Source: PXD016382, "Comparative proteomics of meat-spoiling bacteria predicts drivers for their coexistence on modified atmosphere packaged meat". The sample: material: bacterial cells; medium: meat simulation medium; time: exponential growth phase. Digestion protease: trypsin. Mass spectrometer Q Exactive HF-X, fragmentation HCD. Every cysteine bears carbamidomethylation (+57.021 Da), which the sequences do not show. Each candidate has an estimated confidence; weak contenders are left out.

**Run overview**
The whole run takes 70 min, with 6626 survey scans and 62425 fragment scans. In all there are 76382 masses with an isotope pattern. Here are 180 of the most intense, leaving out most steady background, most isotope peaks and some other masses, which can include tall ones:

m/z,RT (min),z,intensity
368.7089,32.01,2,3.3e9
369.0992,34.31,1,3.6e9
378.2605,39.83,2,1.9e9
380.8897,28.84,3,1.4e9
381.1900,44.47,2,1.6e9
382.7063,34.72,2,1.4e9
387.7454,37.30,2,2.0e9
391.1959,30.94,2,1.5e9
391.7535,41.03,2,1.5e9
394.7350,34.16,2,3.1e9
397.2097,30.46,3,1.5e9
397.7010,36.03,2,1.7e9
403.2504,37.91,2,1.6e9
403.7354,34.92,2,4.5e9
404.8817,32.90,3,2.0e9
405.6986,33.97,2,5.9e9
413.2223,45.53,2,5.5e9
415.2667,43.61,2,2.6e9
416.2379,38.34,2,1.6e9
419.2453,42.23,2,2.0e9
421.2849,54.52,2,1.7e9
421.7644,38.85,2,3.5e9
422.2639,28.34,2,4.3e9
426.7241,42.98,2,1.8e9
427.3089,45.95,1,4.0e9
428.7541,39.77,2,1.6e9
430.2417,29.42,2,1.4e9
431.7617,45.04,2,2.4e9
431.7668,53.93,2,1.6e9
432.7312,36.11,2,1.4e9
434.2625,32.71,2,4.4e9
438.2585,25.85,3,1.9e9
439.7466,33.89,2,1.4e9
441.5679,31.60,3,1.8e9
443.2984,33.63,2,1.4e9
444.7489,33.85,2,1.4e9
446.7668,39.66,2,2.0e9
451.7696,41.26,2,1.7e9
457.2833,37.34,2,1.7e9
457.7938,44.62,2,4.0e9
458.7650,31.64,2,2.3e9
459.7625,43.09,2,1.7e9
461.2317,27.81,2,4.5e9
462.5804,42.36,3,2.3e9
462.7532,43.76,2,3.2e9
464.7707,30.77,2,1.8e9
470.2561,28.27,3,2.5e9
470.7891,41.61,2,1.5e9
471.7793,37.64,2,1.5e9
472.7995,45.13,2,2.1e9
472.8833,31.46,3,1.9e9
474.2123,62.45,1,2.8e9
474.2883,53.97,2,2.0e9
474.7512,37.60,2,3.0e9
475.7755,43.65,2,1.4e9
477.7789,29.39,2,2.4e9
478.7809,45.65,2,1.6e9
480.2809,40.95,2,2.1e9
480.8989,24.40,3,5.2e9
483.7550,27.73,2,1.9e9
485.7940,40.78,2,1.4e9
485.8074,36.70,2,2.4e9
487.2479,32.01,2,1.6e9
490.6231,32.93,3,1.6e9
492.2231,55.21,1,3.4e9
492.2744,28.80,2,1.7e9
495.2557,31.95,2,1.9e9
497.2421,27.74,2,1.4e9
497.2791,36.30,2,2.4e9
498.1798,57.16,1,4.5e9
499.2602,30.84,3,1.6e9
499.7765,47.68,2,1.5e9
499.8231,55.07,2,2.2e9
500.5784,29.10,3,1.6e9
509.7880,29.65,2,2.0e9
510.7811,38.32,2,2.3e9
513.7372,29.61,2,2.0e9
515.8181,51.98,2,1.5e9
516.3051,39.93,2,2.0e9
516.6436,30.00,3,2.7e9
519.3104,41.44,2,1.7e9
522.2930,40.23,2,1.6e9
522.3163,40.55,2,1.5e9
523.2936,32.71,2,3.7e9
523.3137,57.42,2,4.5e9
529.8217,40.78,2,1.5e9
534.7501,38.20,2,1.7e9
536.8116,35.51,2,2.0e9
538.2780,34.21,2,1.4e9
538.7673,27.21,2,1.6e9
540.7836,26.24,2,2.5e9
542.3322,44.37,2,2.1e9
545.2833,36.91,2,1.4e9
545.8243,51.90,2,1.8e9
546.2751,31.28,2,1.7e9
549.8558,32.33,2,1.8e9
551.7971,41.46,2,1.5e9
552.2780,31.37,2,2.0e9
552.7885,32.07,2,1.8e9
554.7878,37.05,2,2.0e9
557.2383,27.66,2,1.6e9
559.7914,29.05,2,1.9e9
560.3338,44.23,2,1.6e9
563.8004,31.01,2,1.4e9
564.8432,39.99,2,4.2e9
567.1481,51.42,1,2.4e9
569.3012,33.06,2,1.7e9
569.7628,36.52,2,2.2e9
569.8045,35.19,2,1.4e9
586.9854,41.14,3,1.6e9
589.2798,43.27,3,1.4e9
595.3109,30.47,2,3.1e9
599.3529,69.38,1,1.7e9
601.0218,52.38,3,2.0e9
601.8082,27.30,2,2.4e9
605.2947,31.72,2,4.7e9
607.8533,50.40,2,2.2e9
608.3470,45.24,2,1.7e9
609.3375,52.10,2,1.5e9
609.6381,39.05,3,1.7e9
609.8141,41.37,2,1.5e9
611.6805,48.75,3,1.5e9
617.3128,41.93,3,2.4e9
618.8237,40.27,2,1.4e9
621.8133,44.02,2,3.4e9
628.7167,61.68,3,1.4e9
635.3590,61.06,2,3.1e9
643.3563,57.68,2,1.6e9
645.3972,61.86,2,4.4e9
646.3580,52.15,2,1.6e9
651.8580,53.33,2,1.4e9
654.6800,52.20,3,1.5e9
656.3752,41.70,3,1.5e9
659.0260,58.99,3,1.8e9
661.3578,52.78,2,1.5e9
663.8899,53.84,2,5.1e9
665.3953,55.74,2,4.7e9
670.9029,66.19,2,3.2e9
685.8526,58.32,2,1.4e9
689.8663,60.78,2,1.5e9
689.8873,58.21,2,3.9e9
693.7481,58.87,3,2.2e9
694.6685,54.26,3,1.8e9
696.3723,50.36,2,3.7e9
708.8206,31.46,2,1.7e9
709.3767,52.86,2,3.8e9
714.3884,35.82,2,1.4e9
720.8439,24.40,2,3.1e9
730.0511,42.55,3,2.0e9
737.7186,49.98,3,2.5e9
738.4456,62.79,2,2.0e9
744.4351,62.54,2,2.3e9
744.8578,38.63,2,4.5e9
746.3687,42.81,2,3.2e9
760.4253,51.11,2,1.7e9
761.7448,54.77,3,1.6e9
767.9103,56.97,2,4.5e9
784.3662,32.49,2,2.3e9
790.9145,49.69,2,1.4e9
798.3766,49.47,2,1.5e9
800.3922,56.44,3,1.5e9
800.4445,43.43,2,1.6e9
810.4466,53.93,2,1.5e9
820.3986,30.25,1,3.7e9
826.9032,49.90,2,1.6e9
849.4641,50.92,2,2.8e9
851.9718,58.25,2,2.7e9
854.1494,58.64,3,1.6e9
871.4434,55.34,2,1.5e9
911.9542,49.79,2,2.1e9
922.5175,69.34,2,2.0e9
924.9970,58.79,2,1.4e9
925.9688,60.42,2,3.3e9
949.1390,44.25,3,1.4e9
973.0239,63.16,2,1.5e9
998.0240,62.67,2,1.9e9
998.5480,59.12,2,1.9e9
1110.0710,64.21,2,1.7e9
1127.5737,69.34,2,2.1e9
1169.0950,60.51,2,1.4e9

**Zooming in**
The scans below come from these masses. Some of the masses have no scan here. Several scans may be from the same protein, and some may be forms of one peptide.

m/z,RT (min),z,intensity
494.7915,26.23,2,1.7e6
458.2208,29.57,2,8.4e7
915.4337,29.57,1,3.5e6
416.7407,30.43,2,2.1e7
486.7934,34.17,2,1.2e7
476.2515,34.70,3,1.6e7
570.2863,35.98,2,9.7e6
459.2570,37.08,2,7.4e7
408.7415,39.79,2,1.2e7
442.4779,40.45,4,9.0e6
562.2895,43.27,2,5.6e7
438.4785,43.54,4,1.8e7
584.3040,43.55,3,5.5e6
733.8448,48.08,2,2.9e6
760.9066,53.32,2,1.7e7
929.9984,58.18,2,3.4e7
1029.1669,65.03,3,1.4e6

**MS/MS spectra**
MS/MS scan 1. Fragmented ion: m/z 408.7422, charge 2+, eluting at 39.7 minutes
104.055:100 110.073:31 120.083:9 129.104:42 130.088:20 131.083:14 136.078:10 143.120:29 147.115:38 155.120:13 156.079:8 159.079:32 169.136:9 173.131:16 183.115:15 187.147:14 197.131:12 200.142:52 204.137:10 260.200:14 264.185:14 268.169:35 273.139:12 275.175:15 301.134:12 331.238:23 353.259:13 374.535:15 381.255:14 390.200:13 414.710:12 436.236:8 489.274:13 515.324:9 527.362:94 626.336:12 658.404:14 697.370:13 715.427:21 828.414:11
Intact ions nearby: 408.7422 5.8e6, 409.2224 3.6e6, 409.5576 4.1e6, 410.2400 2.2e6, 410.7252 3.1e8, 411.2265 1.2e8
Peptide: TGMPVALK (0.99)
Protein: 3-deoxy-7-phosphoheptulonate synthase (aroF, A0AAW9JVY2)
Annotated peaks:
104.055 100 immonium M
110.073 31 ?
120.083 9 ?
129.104 42 y(1)-18
130.088 20 y(1)-17
131.083 14 a(2)
136.078 10 ?
143.120 29 ?
147.115 38 y(1)
155.120 13 ?
156.079 8 ?
159.079 32 b(2)
169.136 9 int. PV-28
173.131 16 ?
183.115 15 ?
187.147 14 ?
197.131 12 int. PV
200.142 52 ?
204.137 10 ?
260.200 14 y(2)
264.185 14 y(5)^2
268.169 35 int. PVA
273.139 12 ?
275.175 15 ?
301.134 12 ?
331.238 23 y(3)
353.259 13 ?
374.535 15 ?
381.255 14 int. PVAL
390.200 13 ?
414.710 12 ?
436.236 8 ?
489.274 13 ?
515.324 9 ?
527.362 94 y(5)
626.336 12 ?
658.404 14 y(6)
697.370 13 ?
715.427 21 y(7)
828.414 11 ?
Likely co-fragmented peptide: NIGIMAHVDAGK/3 at m/z 409.22, with 204.137 y(2), 275.175 y(3), 489.274 y(5), 626.336 y(6), 697.370 y(7), 828.414 y(8)

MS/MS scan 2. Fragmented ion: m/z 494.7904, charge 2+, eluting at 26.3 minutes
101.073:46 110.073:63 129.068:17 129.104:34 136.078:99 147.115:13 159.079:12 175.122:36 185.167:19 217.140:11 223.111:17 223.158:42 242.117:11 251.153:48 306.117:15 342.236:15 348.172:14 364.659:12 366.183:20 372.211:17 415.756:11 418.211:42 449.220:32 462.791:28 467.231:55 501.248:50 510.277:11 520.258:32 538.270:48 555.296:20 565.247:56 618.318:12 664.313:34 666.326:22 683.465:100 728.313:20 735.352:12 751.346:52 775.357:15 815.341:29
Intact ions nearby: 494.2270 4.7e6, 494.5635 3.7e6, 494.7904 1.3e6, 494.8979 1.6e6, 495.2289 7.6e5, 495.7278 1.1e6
Peptide: TGM[Oxidation]PVALKR (0.90)
Protein: 3-deoxy-7-phosphoheptulonate synthase (aroF, A0AAW9JVY2)
Annotated peaks:
101.073 46 ?
110.073 63 ?
129.068 17 ?
129.104 34 ?
136.078 99 ?
147.115 13 ?
159.079 12 b(2)
175.122 36 y(1)
185.167 19 ?
217.140 11 ?
223.111 17 ?
223.158 42 ?
242.117 11 b(3)-64
251.153 48 ?
306.117 15 b(3)
342.236 15 y(6)^2
348.172 14 ?
364.659 12 ?
366.183 20 ?
372.211 17 ?
415.756 11 y(7)^2
418.211 42 ?
449.220 32 ?
462.791 28 precursor-64^2
467.231 55 ?
501.248 50 ?
510.277 11 ?
520.258 32 ?
538.270 48 ?
555.296 20 ?
565.247 56 ?
618.318 12 ?
664.313 34 ?
666.326 22 ?
683.465 100 y(6)
728.313 20 ?
735.352 12 ?
751.346 52 ?
775.357 15 ?
815.341 29 ?

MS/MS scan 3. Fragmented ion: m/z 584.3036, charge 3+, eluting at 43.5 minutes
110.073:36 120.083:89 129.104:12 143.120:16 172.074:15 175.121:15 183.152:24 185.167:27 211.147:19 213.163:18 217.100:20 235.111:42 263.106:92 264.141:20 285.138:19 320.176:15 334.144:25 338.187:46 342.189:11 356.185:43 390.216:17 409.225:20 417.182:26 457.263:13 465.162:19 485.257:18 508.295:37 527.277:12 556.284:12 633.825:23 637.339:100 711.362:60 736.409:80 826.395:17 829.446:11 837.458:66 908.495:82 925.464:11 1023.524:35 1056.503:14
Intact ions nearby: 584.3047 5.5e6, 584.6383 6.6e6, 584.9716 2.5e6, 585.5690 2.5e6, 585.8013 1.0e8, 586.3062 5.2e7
Peptide: LSHFPIMVDPSHGTGR (0.99)
Protein: 3-deoxy-7-phosphoheptulonate synthase (aroF, A0AAW9JVY2)
Annotated peaks:
110.073 36 immonium H
120.083 89 immonium F
129.104 12 ?
143.120 16 ?
172.074 15 ?
175.121 15 y(1)
183.152 24 ?
185.167 27 ?
211.147 19 ?
213.163 18 ?
217.100 20 ?
235.111 42 ?
263.106 92 ?
264.141 20 y(5)^2
285.138 19 ?
320.176 15 b(3)-18
334.144 25 ?
338.187 46 b(3)
342.189 11 int. PIM
356.185 43 y(7)^2
390.216 17 y(4)
409.225 20 ?
417.182 26 ?
457.263 13 a(4)
465.162 19 ?
485.257 18 b(4)
508.295 37 ?
527.277 12 y(5)
556.284 12 int. PIMVD
633.825 23 y(12)^2
637.339 100 ?
711.362 60 y(7)
736.409 80 ?
826.395 17 y(8)
829.446 11 ?
837.458 66 ?
908.495 82 ?
925.464 11 y(9)
1023.524 35 ?
1056.503 14 y(10)

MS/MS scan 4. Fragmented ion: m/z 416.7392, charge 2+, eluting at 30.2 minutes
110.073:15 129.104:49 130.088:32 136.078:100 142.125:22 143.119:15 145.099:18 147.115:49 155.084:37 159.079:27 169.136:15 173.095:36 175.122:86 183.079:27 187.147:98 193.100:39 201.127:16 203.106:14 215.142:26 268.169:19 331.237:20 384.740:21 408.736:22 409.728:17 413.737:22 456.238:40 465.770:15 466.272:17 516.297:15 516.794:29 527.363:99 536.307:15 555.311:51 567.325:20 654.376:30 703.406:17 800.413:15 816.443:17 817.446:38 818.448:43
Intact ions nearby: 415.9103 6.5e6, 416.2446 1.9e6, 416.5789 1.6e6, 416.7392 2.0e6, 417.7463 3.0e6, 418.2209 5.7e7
Against scan 1, this peptide measures about 15.99 Da heavier. Recurring here: scan 1's b(2), y(1), y(3) and y(5).
Peptide: TGM[Oxidation]PVALK (0.99)
Protein: 3-deoxy-7-phosphoheptulonate synthase (aroF, A0AAW9JVY2)
Annotated peaks:
110.073 15 ?
129.104 49 ?
130.088 32 y(1)-17
136.078 100 ?
142.125 22 ?
143.119 15 ?
145.099 18 ?
147.115 49 y(1)
155.084 37 ?
159.079 27 b(2)
169.136 15 ?
173.095 36 ?
175.122 86 ?
183.079 27 ?
187.147 98 ?
193.100 39 ?
201.127 16 ?
203.106 14 ?
215.142 26 ?
268.169 19 ?
331.237 20 y(3)
384.740 21 ?
408.736 22 ?
409.728 17 ?
413.737 22 ?
456.238 40 ?
465.770 15 ?
466.272 17 ?
516.297 15 ?
516.794 29 ?
527.363 99 y(5)
536.307 15 ?
555.311 51 ?
567.325 20 ?
654.376 30 ?
703.406 17 ?
800.413 15 ?
816.443 17 ?
817.446 38 ?
818.448 43 ?

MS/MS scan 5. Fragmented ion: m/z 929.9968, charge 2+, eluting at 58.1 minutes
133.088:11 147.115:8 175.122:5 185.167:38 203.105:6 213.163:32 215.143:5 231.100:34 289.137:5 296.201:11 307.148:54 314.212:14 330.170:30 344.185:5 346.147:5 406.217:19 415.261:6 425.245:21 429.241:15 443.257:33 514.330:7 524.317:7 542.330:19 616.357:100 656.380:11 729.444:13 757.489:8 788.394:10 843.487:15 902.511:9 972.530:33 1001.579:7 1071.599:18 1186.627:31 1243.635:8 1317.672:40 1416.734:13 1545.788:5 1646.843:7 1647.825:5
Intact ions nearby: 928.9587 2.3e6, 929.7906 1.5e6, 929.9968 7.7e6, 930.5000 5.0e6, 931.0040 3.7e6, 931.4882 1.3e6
Peptide: VITEVMDVENLPLVCK (0.99)
Protein: 3-deoxy-7-phosphoheptulonate synthase (aroF, A0AAW9JVY2)
Annotated peaks:
133.088 11 ?
147.115 8 y(1)
175.122 5 ?
185.167 38 a(2)
203.105 6 int. TE-28
213.163 32 b(2)
215.143 5 int. IT
231.100 34 int. TE
289.137 5 y(2)-18
296.201 11 b(3)-18
307.148 54 y(2)
314.212 14 b(3)
330.170 30 int. TEV
344.185 5 int. ITE
346.147 5 int. VMD
406.217 19 y(3)
415.261 6 a(4)
425.245 21 b(4)-18
429.241 15 ?
443.257 33 b(4)
514.330 7 a(5)
524.317 7 b(5)-18
542.330 19 b(5)
616.357 100 y(5)
656.380 11 ?
729.444 13 y(6)
757.489 8 ?
788.394 10 b(7)
843.487 15 y(7)
902.511 9 ?
972.530 33 y(8)
1001.579 7 ?
1071.599 18 y(9)
1186.627 31 y(10)
1243.635 8 b(11)
1317.672 40 y(11)
1416.734 13 y(12)
1545.788 5 y(13)
1646.843 7 y(14)
1647.825 5 ?

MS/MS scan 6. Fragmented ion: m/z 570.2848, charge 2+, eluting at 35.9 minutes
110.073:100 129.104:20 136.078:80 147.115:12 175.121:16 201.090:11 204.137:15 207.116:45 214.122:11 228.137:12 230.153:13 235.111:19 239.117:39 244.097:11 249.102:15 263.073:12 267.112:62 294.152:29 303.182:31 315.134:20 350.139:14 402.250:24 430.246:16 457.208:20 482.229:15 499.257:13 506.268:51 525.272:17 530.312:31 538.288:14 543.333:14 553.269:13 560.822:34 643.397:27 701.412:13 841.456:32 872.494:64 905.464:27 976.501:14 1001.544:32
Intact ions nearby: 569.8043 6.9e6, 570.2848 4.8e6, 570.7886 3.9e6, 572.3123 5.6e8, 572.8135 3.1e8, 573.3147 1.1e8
Peptide: YADM[Oxidation]LQVGAR (0.99)
Protein: 3-deoxy-7-phosphoheptulonate synthase (aroF, A0AAW9JVY2)
Annotated peaks:
110.073 100 ?
129.104 20 ?
136.078 80 immonium Y
147.115 12 ?
175.121 16 y(1)
201.090 11 ?
204.137 15 ?
207.116 45 a(2)
214.122 11 ?
228.137 12 int. VGA
230.153 13 ?
235.111 19 b(2)
239.117 39 ?
244.097 11 ?
249.102 15 ?
263.073 12 ?
267.112 62 ?
294.152 29 ?
303.182 31 y(3)
315.134 20 ?
350.139 14 b(3)
402.250 24 y(4)
430.246 16 ?
457.208 20 ?
482.229 15 ?
499.257 13 ?
506.268 51 ?
525.272 17 ?
530.312 31 y(5)
538.288 14 precursor-64^2
543.333 14 ?
553.269 13 ?
560.822 34 ?
643.397 27 y(6)
701.412 13 ?
841.456 32 ?
872.494 64 ?
905.464 27 y(8)
976.501 14 y(9)
1001.544 32 ?
Likely co-fragmented peptide: HESLELPASR/2 at m/z 569.80, with 267.112 b(2), 430.246 y(4), 543.333 y(5), 872.494 y(8), 1001.544 y(9)

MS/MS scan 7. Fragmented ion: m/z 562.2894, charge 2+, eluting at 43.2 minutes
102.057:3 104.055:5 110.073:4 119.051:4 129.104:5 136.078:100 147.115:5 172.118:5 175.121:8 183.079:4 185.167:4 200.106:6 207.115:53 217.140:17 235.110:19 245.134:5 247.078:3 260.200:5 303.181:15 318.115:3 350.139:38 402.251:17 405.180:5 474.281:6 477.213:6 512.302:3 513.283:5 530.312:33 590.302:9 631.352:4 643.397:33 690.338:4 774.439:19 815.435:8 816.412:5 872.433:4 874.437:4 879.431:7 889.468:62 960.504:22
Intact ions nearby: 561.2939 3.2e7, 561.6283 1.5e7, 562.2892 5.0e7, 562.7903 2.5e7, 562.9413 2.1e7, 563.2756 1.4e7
Compared with scan 6, this peptide measures about 15.99 Da lighter. Recurring here: that scan's b(2), b(3), y(1), y(3), y(4), y(5) and y(6). Shifted by that mass: that scan's y(8) to 889.468, y(9) to 960.504.
Peptide: YADMLQVGAR (0.99)
Protein: 3-deoxy-7-phosphoheptulonate synthase (aroF, A0AAW9JVY2)
Annotated peaks:
102.057 3 ?
104.055 5 immonium M
110.073 4 ?
119.051 4 ?
129.104 5 ?
136.078 100 immonium Y
147.115 5 ?
172.118 5 ?
175.121 8 y(1)
183.079 4 ?
185.167 4 ?
200.106 6 ?
207.115 53 a(2)
217.140 17 int. ML-28
235.110 19 b(2)
245.134 5 int. ML
247.078 3 int. DM
260.200 5 ?
303.181 15 y(3)
318.115 3 int. ADM
350.139 38 b(3)
402.251 17 y(4)
405.180 5 ?
474.281 6 ?
477.213 6 ?
512.302 3 ?
513.283 5 y(5)-17
530.312 33 y(5)
590.302 9 ?
631.352 4 ?
643.397 33 y(6)
690.338 4 ?
774.439 19 y(7)
815.435 8 ?
816.412 5 ?
872.433 4 y(8)-17
874.437 4 ?
879.431 7 ?
889.468 62 y(8)
960.504 22 y(9)

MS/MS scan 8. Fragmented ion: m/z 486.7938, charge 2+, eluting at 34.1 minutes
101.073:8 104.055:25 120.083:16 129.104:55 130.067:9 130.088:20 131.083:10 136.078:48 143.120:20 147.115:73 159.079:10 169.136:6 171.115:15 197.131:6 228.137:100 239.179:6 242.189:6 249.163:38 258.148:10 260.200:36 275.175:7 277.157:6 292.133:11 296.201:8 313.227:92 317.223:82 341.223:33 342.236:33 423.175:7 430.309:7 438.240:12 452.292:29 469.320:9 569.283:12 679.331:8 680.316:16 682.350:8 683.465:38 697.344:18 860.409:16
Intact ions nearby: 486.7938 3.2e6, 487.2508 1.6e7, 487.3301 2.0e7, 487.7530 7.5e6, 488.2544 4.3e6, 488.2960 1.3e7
Peptide: TGMPVALKR (0.50)
Protein: 3-deoxy-7-phosphoheptulonate synthase (aroF, A0AAW9JVY2), if the peptide is right
Annotated peaks:
101.073 8 ?
104.055 25 immonium M
120.083 16 ?
129.104 55 ?
130.067 9 ?
130.088 20 ?
131.083 10 a(2)
136.078 48 ?
143.120 20 ?
147.115 73 ?
159.079 10 b(2)
169.136 6 ?
171.115 15 ?
197.131 6 ?
228.137 100 ?
239.179 6 ?
242.189 6 ?
249.163 38 ?
258.148 10 ?
260.200 36 ?
275.175 7 ?
277.157 6 ?
292.133 11 ?
296.201 8 ?
313.227 92 ?
317.223 82 ?
341.223 33 ?
342.236 33 y(6)^2
423.175 7 ?
430.309 7 ?
438.240 12 ?
452.292 29 ?
469.320 9 ?
569.283 12 ?
679.331 8 ?
680.316 16 ?
682.350 8 ?
683.465 38 y(6)
697.344 18 ?
860.409 16 ?

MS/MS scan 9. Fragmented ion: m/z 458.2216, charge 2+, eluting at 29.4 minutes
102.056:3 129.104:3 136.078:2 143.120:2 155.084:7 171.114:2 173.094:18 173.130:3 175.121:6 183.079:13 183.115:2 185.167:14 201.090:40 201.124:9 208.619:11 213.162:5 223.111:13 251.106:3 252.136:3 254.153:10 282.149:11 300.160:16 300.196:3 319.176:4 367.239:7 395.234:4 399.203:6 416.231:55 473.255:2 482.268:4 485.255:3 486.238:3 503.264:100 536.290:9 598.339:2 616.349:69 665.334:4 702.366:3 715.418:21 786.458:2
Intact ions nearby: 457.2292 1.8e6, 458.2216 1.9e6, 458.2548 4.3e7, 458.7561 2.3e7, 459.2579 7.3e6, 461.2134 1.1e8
Peptide: SYEPYTR (0.90)
Protein: 3-deoxy-7-phosphoheptulonate synthase (aroF, A0AAW9JVY2)
Annotated peaks:
102.056 3 immonium E
129.104 3 ?
136.078 2 immonium Y
143.120 2 ?
155.084 7 ?
171.114 2 ?
173.094 18 ?
173.130 3 ?
175.121 6 y(1)
183.079 13 ?
183.115 2 ?
185.167 14 ?
201.090 40 ?
201.124 9 ?
208.619 11 ?
213.162 5 ?
223.111 13 a(2)
251.106 3 b(2)
252.136 3 ?
254.153 10 ?
282.149 11 ?
300.160 16 ?
300.196 3 ?
319.176 4 ?
367.239 7 ?
395.234 4 ?
399.203 6 ?
416.231 55 ?
473.255 2 ?
482.268 4 ?
485.255 3 ?
486.238 3 ?
503.264 100 ?
536.290 9 y(4)
598.339 2 ?
616.349 69 ?
665.334 4 y(5)
702.366 3 ?
715.418 21 ?
786.458 2 ?

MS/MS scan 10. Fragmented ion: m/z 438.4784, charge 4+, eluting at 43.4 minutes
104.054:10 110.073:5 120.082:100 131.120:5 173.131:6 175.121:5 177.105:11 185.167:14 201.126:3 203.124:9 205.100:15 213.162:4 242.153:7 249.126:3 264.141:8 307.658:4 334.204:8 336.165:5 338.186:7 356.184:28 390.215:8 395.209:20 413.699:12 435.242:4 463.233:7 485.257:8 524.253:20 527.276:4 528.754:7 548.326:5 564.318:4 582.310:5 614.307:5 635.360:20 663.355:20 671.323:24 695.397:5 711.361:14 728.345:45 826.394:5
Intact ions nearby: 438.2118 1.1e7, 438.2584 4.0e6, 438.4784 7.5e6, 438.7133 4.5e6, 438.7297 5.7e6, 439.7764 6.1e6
The same neutral mass as scan 3, in a different charge state and at about the same time. The peaks in common include that scan's b(4), y(1), y(4), y(5), y(5)^2, y(7), y(7)^2 and y(8).
Peptide: LSHFPIMVDPSHGTGR (0.99)
Protein: 3-deoxy-7-phosphoheptulonate synthase (aroF, A0AAW9JVY2)
Annotated peaks:
104.054 10 immonium M
110.073 5 immonium H
120.082 100 immonium F
131.120 5 ?
173.131 6 a(2)
175.121 5 y(1)
177.105 11 ?
185.167 14 ?
201.126 3 b(2)
203.124 9 ?
205.100 15 ?
213.162 4 ?
242.153 7 ?
249.126 3 ?
264.141 8 y(5)^2
307.658 4 y(6)^2
334.204 8 ?
336.165 5 ?
338.186 7 b(3)
356.184 28 y(7)^2
390.215 8 y(4)
395.209 20 ?
413.699 12 y(8)^2
435.242 4 ?
463.233 7 y(9)^2
485.257 8 b(4)
524.253 20 ?
527.276 4 y(5)
528.754 7 y(10)^2
548.326 5 ?
564.318 4 ?
582.310 5 b(5)
614.307 5 y(6)
635.360 20 ?
663.355 20 ?
671.323 24 ?
695.397 5 b(6)
711.361 14 y(7)
728.345 45 ?
826.394 5 y(8)
Likely co-fragmented peptide: FGFEGYR/2 at m/z 438.21, with 205.100 b(2), 395.209 y(3), 524.253 y(4), 671.323 y(5), 728.345 y(6)

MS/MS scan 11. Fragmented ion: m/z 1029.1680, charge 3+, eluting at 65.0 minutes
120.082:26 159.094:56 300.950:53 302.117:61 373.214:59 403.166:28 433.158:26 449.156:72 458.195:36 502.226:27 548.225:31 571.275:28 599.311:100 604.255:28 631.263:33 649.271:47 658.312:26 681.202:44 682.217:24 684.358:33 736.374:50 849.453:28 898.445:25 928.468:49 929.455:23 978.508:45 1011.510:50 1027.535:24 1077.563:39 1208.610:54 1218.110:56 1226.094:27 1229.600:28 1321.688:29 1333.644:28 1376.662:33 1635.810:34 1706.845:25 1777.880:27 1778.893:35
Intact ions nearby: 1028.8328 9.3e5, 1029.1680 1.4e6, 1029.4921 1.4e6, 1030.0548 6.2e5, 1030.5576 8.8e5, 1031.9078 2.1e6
Peptide: WDM[Oxidation]VTPMAMAGVAAGADALMVEIHPEPEK via the M+2 peak (0.95)
Protein: 3-deoxy-7-phosphoheptulonate synthase (aroF, A0AAW9JVY2)
Annotated peaks:
120.082 26 ?
159.094 56 immonium W
300.950 53 ?
302.117 61 b(2)
373.214 59 y(3)
403.166 28 ?
433.158 26 ?
449.156 72 b(3)
458.195 36 ?
502.226 27 ?
548.225 31 b(4)
571.275 28 ?
599.311 100 y(5)
604.255 28 ?
631.263 33 b(5)-18
649.271 47 b(5)
658.312 26 ?
681.202 44 ?
682.217 24 ?
684.358 33 ?
736.374 50 y(6)
849.453 28 y(7)
898.445 25 ?
928.468 49 ?
929.455 23 ?
978.508 45 y(8)
1011.510 50 ?
1027.535 24 ?
1077.563 39 y(9)
1208.610 54 y(10)
1218.110 56 y(24)^2
1226.094 27 ?
1229.600 28 ?
1321.688 29 y(11)
1333.644 28 ?
1376.662 33 ?
1635.810 34 y(15)
1706.845 25 y(16)
1777.880 27 y(17)
1778.893 35 y(17) iso1

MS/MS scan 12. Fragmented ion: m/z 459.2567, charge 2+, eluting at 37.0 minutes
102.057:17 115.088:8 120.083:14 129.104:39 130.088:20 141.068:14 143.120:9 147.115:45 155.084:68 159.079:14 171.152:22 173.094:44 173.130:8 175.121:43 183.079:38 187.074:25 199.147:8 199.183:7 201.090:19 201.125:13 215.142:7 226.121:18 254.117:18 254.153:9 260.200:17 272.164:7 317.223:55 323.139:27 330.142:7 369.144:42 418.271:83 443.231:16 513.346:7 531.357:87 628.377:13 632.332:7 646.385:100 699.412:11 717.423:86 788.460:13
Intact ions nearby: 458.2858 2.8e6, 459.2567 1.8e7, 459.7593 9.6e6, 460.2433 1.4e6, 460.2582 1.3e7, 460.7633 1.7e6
Peptide: EAADLTGLK (0.99)
Protein: 3-deoxy-7-phosphoheptulonate synthase (aroF, A0AAW9JVY2)
Annotated peaks:
102.057 17 a(1)
115.088 8 ?
120.083 14 ?
129.104 39 y(1)-18
130.088 20 y(1)-17
141.068 14 int. TG-18
143.120 9 ?
147.115 45 y(1)
155.084 68 ?
159.079 14 int. TG
171.152 22 ?
173.094 44 a(2)
173.130 8 ?
175.121 43 ?
183.079 38 b(2)-18
187.074 25 int. AD
199.147 8 ?
199.183 7 ?
201.090 19 b(2)
201.125 13 y(4)-17^2
215.142 7 int. LT
226.121 18 ?
254.117 18 b(3)-18
254.153 9 int. LTG-18
260.200 17 y(2)
272.164 7 int. LTG
317.223 55 y(3)
323.139 27 ?
330.142 7 ?
369.144 42 b(4)-18
418.271 83 y(4)
443.231 16 ?
513.346 7 y(5)-18
531.357 87 y(5)
628.377 13 y(6)-18
632.332 7 ?
646.385 100 y(6)
699.412 11 y(7)-18
717.423 86 y(7)
788.460 13 y(8)

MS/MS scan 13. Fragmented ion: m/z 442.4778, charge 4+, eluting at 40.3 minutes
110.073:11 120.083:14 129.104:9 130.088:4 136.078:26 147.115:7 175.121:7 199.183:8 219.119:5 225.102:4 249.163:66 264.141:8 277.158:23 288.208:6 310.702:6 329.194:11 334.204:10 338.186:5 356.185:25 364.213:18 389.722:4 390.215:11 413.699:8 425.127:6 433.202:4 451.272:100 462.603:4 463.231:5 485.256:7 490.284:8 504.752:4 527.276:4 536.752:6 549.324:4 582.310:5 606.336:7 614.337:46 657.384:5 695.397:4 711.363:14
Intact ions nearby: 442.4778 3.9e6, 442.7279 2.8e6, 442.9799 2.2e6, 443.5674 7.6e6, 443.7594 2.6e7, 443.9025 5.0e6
Compared with scan 3, the neutral mass is about 15.99 Da heavier. The peaks in common include scan 3's b(3), b(4), y(1), y(4), y(5), y(5)^2, y(7) and y(7)^2.
Peptide: LSHFPIM[Oxidation]VDPSHGTGR (0.99)
Protein: 3-deoxy-7-phosphoheptulonate synthase (aroF, A0AAW9JVY2)
Annotated peaks:
110.073 11 immonium H
120.083 14 immonium F
129.104 9 ?
130.088 4 ?
136.078 26 ?
147.115 7 ?
175.121 7 y(1)
199.183 8 ?
219.119 5 ?
225.102 4 ?
249.163 66 ?
264.141 8 y(5)^2
277.158 23 ?
288.208 6 ?
310.702 6 ?
329.194 11 ?
334.204 10 ?
338.186 5 b(3)
356.185 25 y(7)^2
364.213 18 ?
389.722 4 ?
390.215 11 y(4)
413.699 8 y(8)^2
425.127 6 ?
433.202 4 ?
451.272 100 ?
462.603 4 ?
463.231 5 y(9)^2
485.256 7 b(4)
490.284 8 ?
504.752 4 y(10)-64^2
527.276 4 y(5)
536.752 6 y(10)^2
549.324 4 ?
582.310 5 b(5)
606.336 7 ?
614.337 46 ?
657.384 5 ?
695.397 4 b(6)
711.363 14 y(7)

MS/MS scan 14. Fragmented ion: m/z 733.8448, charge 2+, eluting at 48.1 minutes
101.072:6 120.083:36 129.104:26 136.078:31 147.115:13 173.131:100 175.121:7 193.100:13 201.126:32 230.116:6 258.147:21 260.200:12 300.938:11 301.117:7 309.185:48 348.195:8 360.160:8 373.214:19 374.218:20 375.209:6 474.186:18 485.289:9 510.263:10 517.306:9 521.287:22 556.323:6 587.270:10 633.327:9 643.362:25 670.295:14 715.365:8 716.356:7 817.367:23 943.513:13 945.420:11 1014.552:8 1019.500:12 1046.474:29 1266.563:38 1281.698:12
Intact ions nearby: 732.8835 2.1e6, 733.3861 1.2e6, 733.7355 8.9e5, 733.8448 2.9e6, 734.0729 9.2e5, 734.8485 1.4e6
Peptide: SIGYTQFCTFDK (0.99)
Protein: Histidinol-phosphatase (RAK27_11615, A0AAW9K430)
Annotated peaks:
101.072 6 immonium Q
120.083 36 immonium F
129.104 26 y(1)-18
136.078 31 immonium Y
147.115 13 y(1)
173.131 100 a(2)
175.121 7 ?
193.100 13 ?
201.126 32 b(2)
230.116 6 int. TQ
258.147 21 b(3)
260.200 12 ?
300.938 11 ?
301.117 7 ?
309.185 48 ?
348.195 8 ?
360.160 8 ?
373.214 19 ?
374.218 20 ?
375.209 6 ?
474.186 18 ?
485.289 9 ?
510.263 10 y(4)
517.306 9 ?
521.287 22 ?
556.323 6 ?
587.270 10 ?
633.327 9 ?
643.362 25 ?
670.295 14 y(5)
715.365 8 ?
716.356 7 ?
817.367 23 y(6)
943.513 13 ?
945.420 11 y(7)
1014.552 8 ?
1019.500 12 ?
1046.474 29 y(8)
1266.563 38 y(10)
1281.698 12 ?

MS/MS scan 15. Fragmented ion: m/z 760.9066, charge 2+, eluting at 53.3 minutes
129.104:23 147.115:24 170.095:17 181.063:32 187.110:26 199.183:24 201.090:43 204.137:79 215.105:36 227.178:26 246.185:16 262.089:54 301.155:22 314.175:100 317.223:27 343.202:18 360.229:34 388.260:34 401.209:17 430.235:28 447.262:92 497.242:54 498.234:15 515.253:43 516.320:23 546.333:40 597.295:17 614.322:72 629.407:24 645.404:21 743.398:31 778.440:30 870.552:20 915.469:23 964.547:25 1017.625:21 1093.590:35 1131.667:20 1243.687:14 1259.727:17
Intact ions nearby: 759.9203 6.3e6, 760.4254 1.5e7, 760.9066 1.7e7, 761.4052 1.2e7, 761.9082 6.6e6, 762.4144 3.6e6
Peptide: NM[Oxidation]QNFQLLQAIGK (0.99)
Protein: 3-deoxy-7-phosphoheptulonate synthase (aroF, A0AAW9JVY2)
Annotated peaks:
129.104 23 y(1)-18
147.115 24 y(1)
170.095 17 ?
181.063 32 ?
187.110 26 y(2)-17
199.183 24 ?
201.090 43 ?
204.137 79 y(2)
215.105 36 ?
227.178 26 ?
246.185 16 ?
262.089 54 b(2)
301.155 22 ?
314.175 100 ?
317.223 27 y(3)
343.202 18 ?
360.229 34 ?
388.260 34 y(4)
401.209 17 ?
430.235 28 ?
447.262 92 ?
497.242 54 ?
498.234 15 ?
515.253 43 ?
516.320 23 y(5)
546.333 40 ?
597.295 17 ?
614.322 72 ?
629.407 24 y(6)
645.404 21 ?
743.398 31 ?
778.440 30 ?
870.552 20 y(8)
915.469 23 ?
964.547 25 ?
1017.625 21 y(9)
1093.590 35 ?
1131.667 20 y(10)
1243.687 14 ?
1259.727 17 y(11)
Likely co-fragmented peptide: AELIESVATSTGLTK/2 at m/z 760.42, with 201.090 b(2), 314.175 b(3), 778.440 y(8), 964.547 y(10), 1093.590 y(11)

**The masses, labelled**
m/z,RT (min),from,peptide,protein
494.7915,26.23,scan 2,TGM[Oxidation]PVALKR,aroF
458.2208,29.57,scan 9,SYEPYTR,aroF
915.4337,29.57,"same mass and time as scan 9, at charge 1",SYEPYTR,aroF
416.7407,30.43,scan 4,TGM[Oxidation]PVALK,aroF
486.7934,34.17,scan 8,TGMPVALKR (only a guess),"aroF, if the peptide is right"
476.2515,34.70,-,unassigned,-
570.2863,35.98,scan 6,YADM[Oxidation]LQVGAR,aroF
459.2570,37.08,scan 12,EAADLTGLK,aroF
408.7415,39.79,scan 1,TGMPVALK,aroF
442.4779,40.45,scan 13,LSHFPIM[Oxidation]VDPSHGTGR,aroF
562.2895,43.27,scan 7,YADMLQVGAR,aroF
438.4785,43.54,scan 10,LSHFPIMVDPSHGTGR,aroF
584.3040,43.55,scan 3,LSHFPIMVDPSHGTGR,aroF
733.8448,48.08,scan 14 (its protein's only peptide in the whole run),SIGYTQFCTFDK,Histidinol-phosphatase (A0AAW9K430) (rests on one peptide)
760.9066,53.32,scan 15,NM[Oxidation]QNFQLLQAIGK,aroF
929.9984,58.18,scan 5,VITEVMDVENLPLVCK,aroF
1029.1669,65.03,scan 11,WDM[Oxidation]VTPMAMAGVAAGADALMVEIHPEPEK via the M+2 peak,aroF

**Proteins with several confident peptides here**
- Scans 1, 2, 3, 4, 5, 6, 7, 9, 10, 11, 12, 13 and 15: 9 peptides of 3-deoxy-7-phosphoheptulonate synthase (aroF, A0AAW9JVY2). These scans cover residues 152-208, 241-247 and 261-305 of its 336 residues. Scan 8 may belong here too.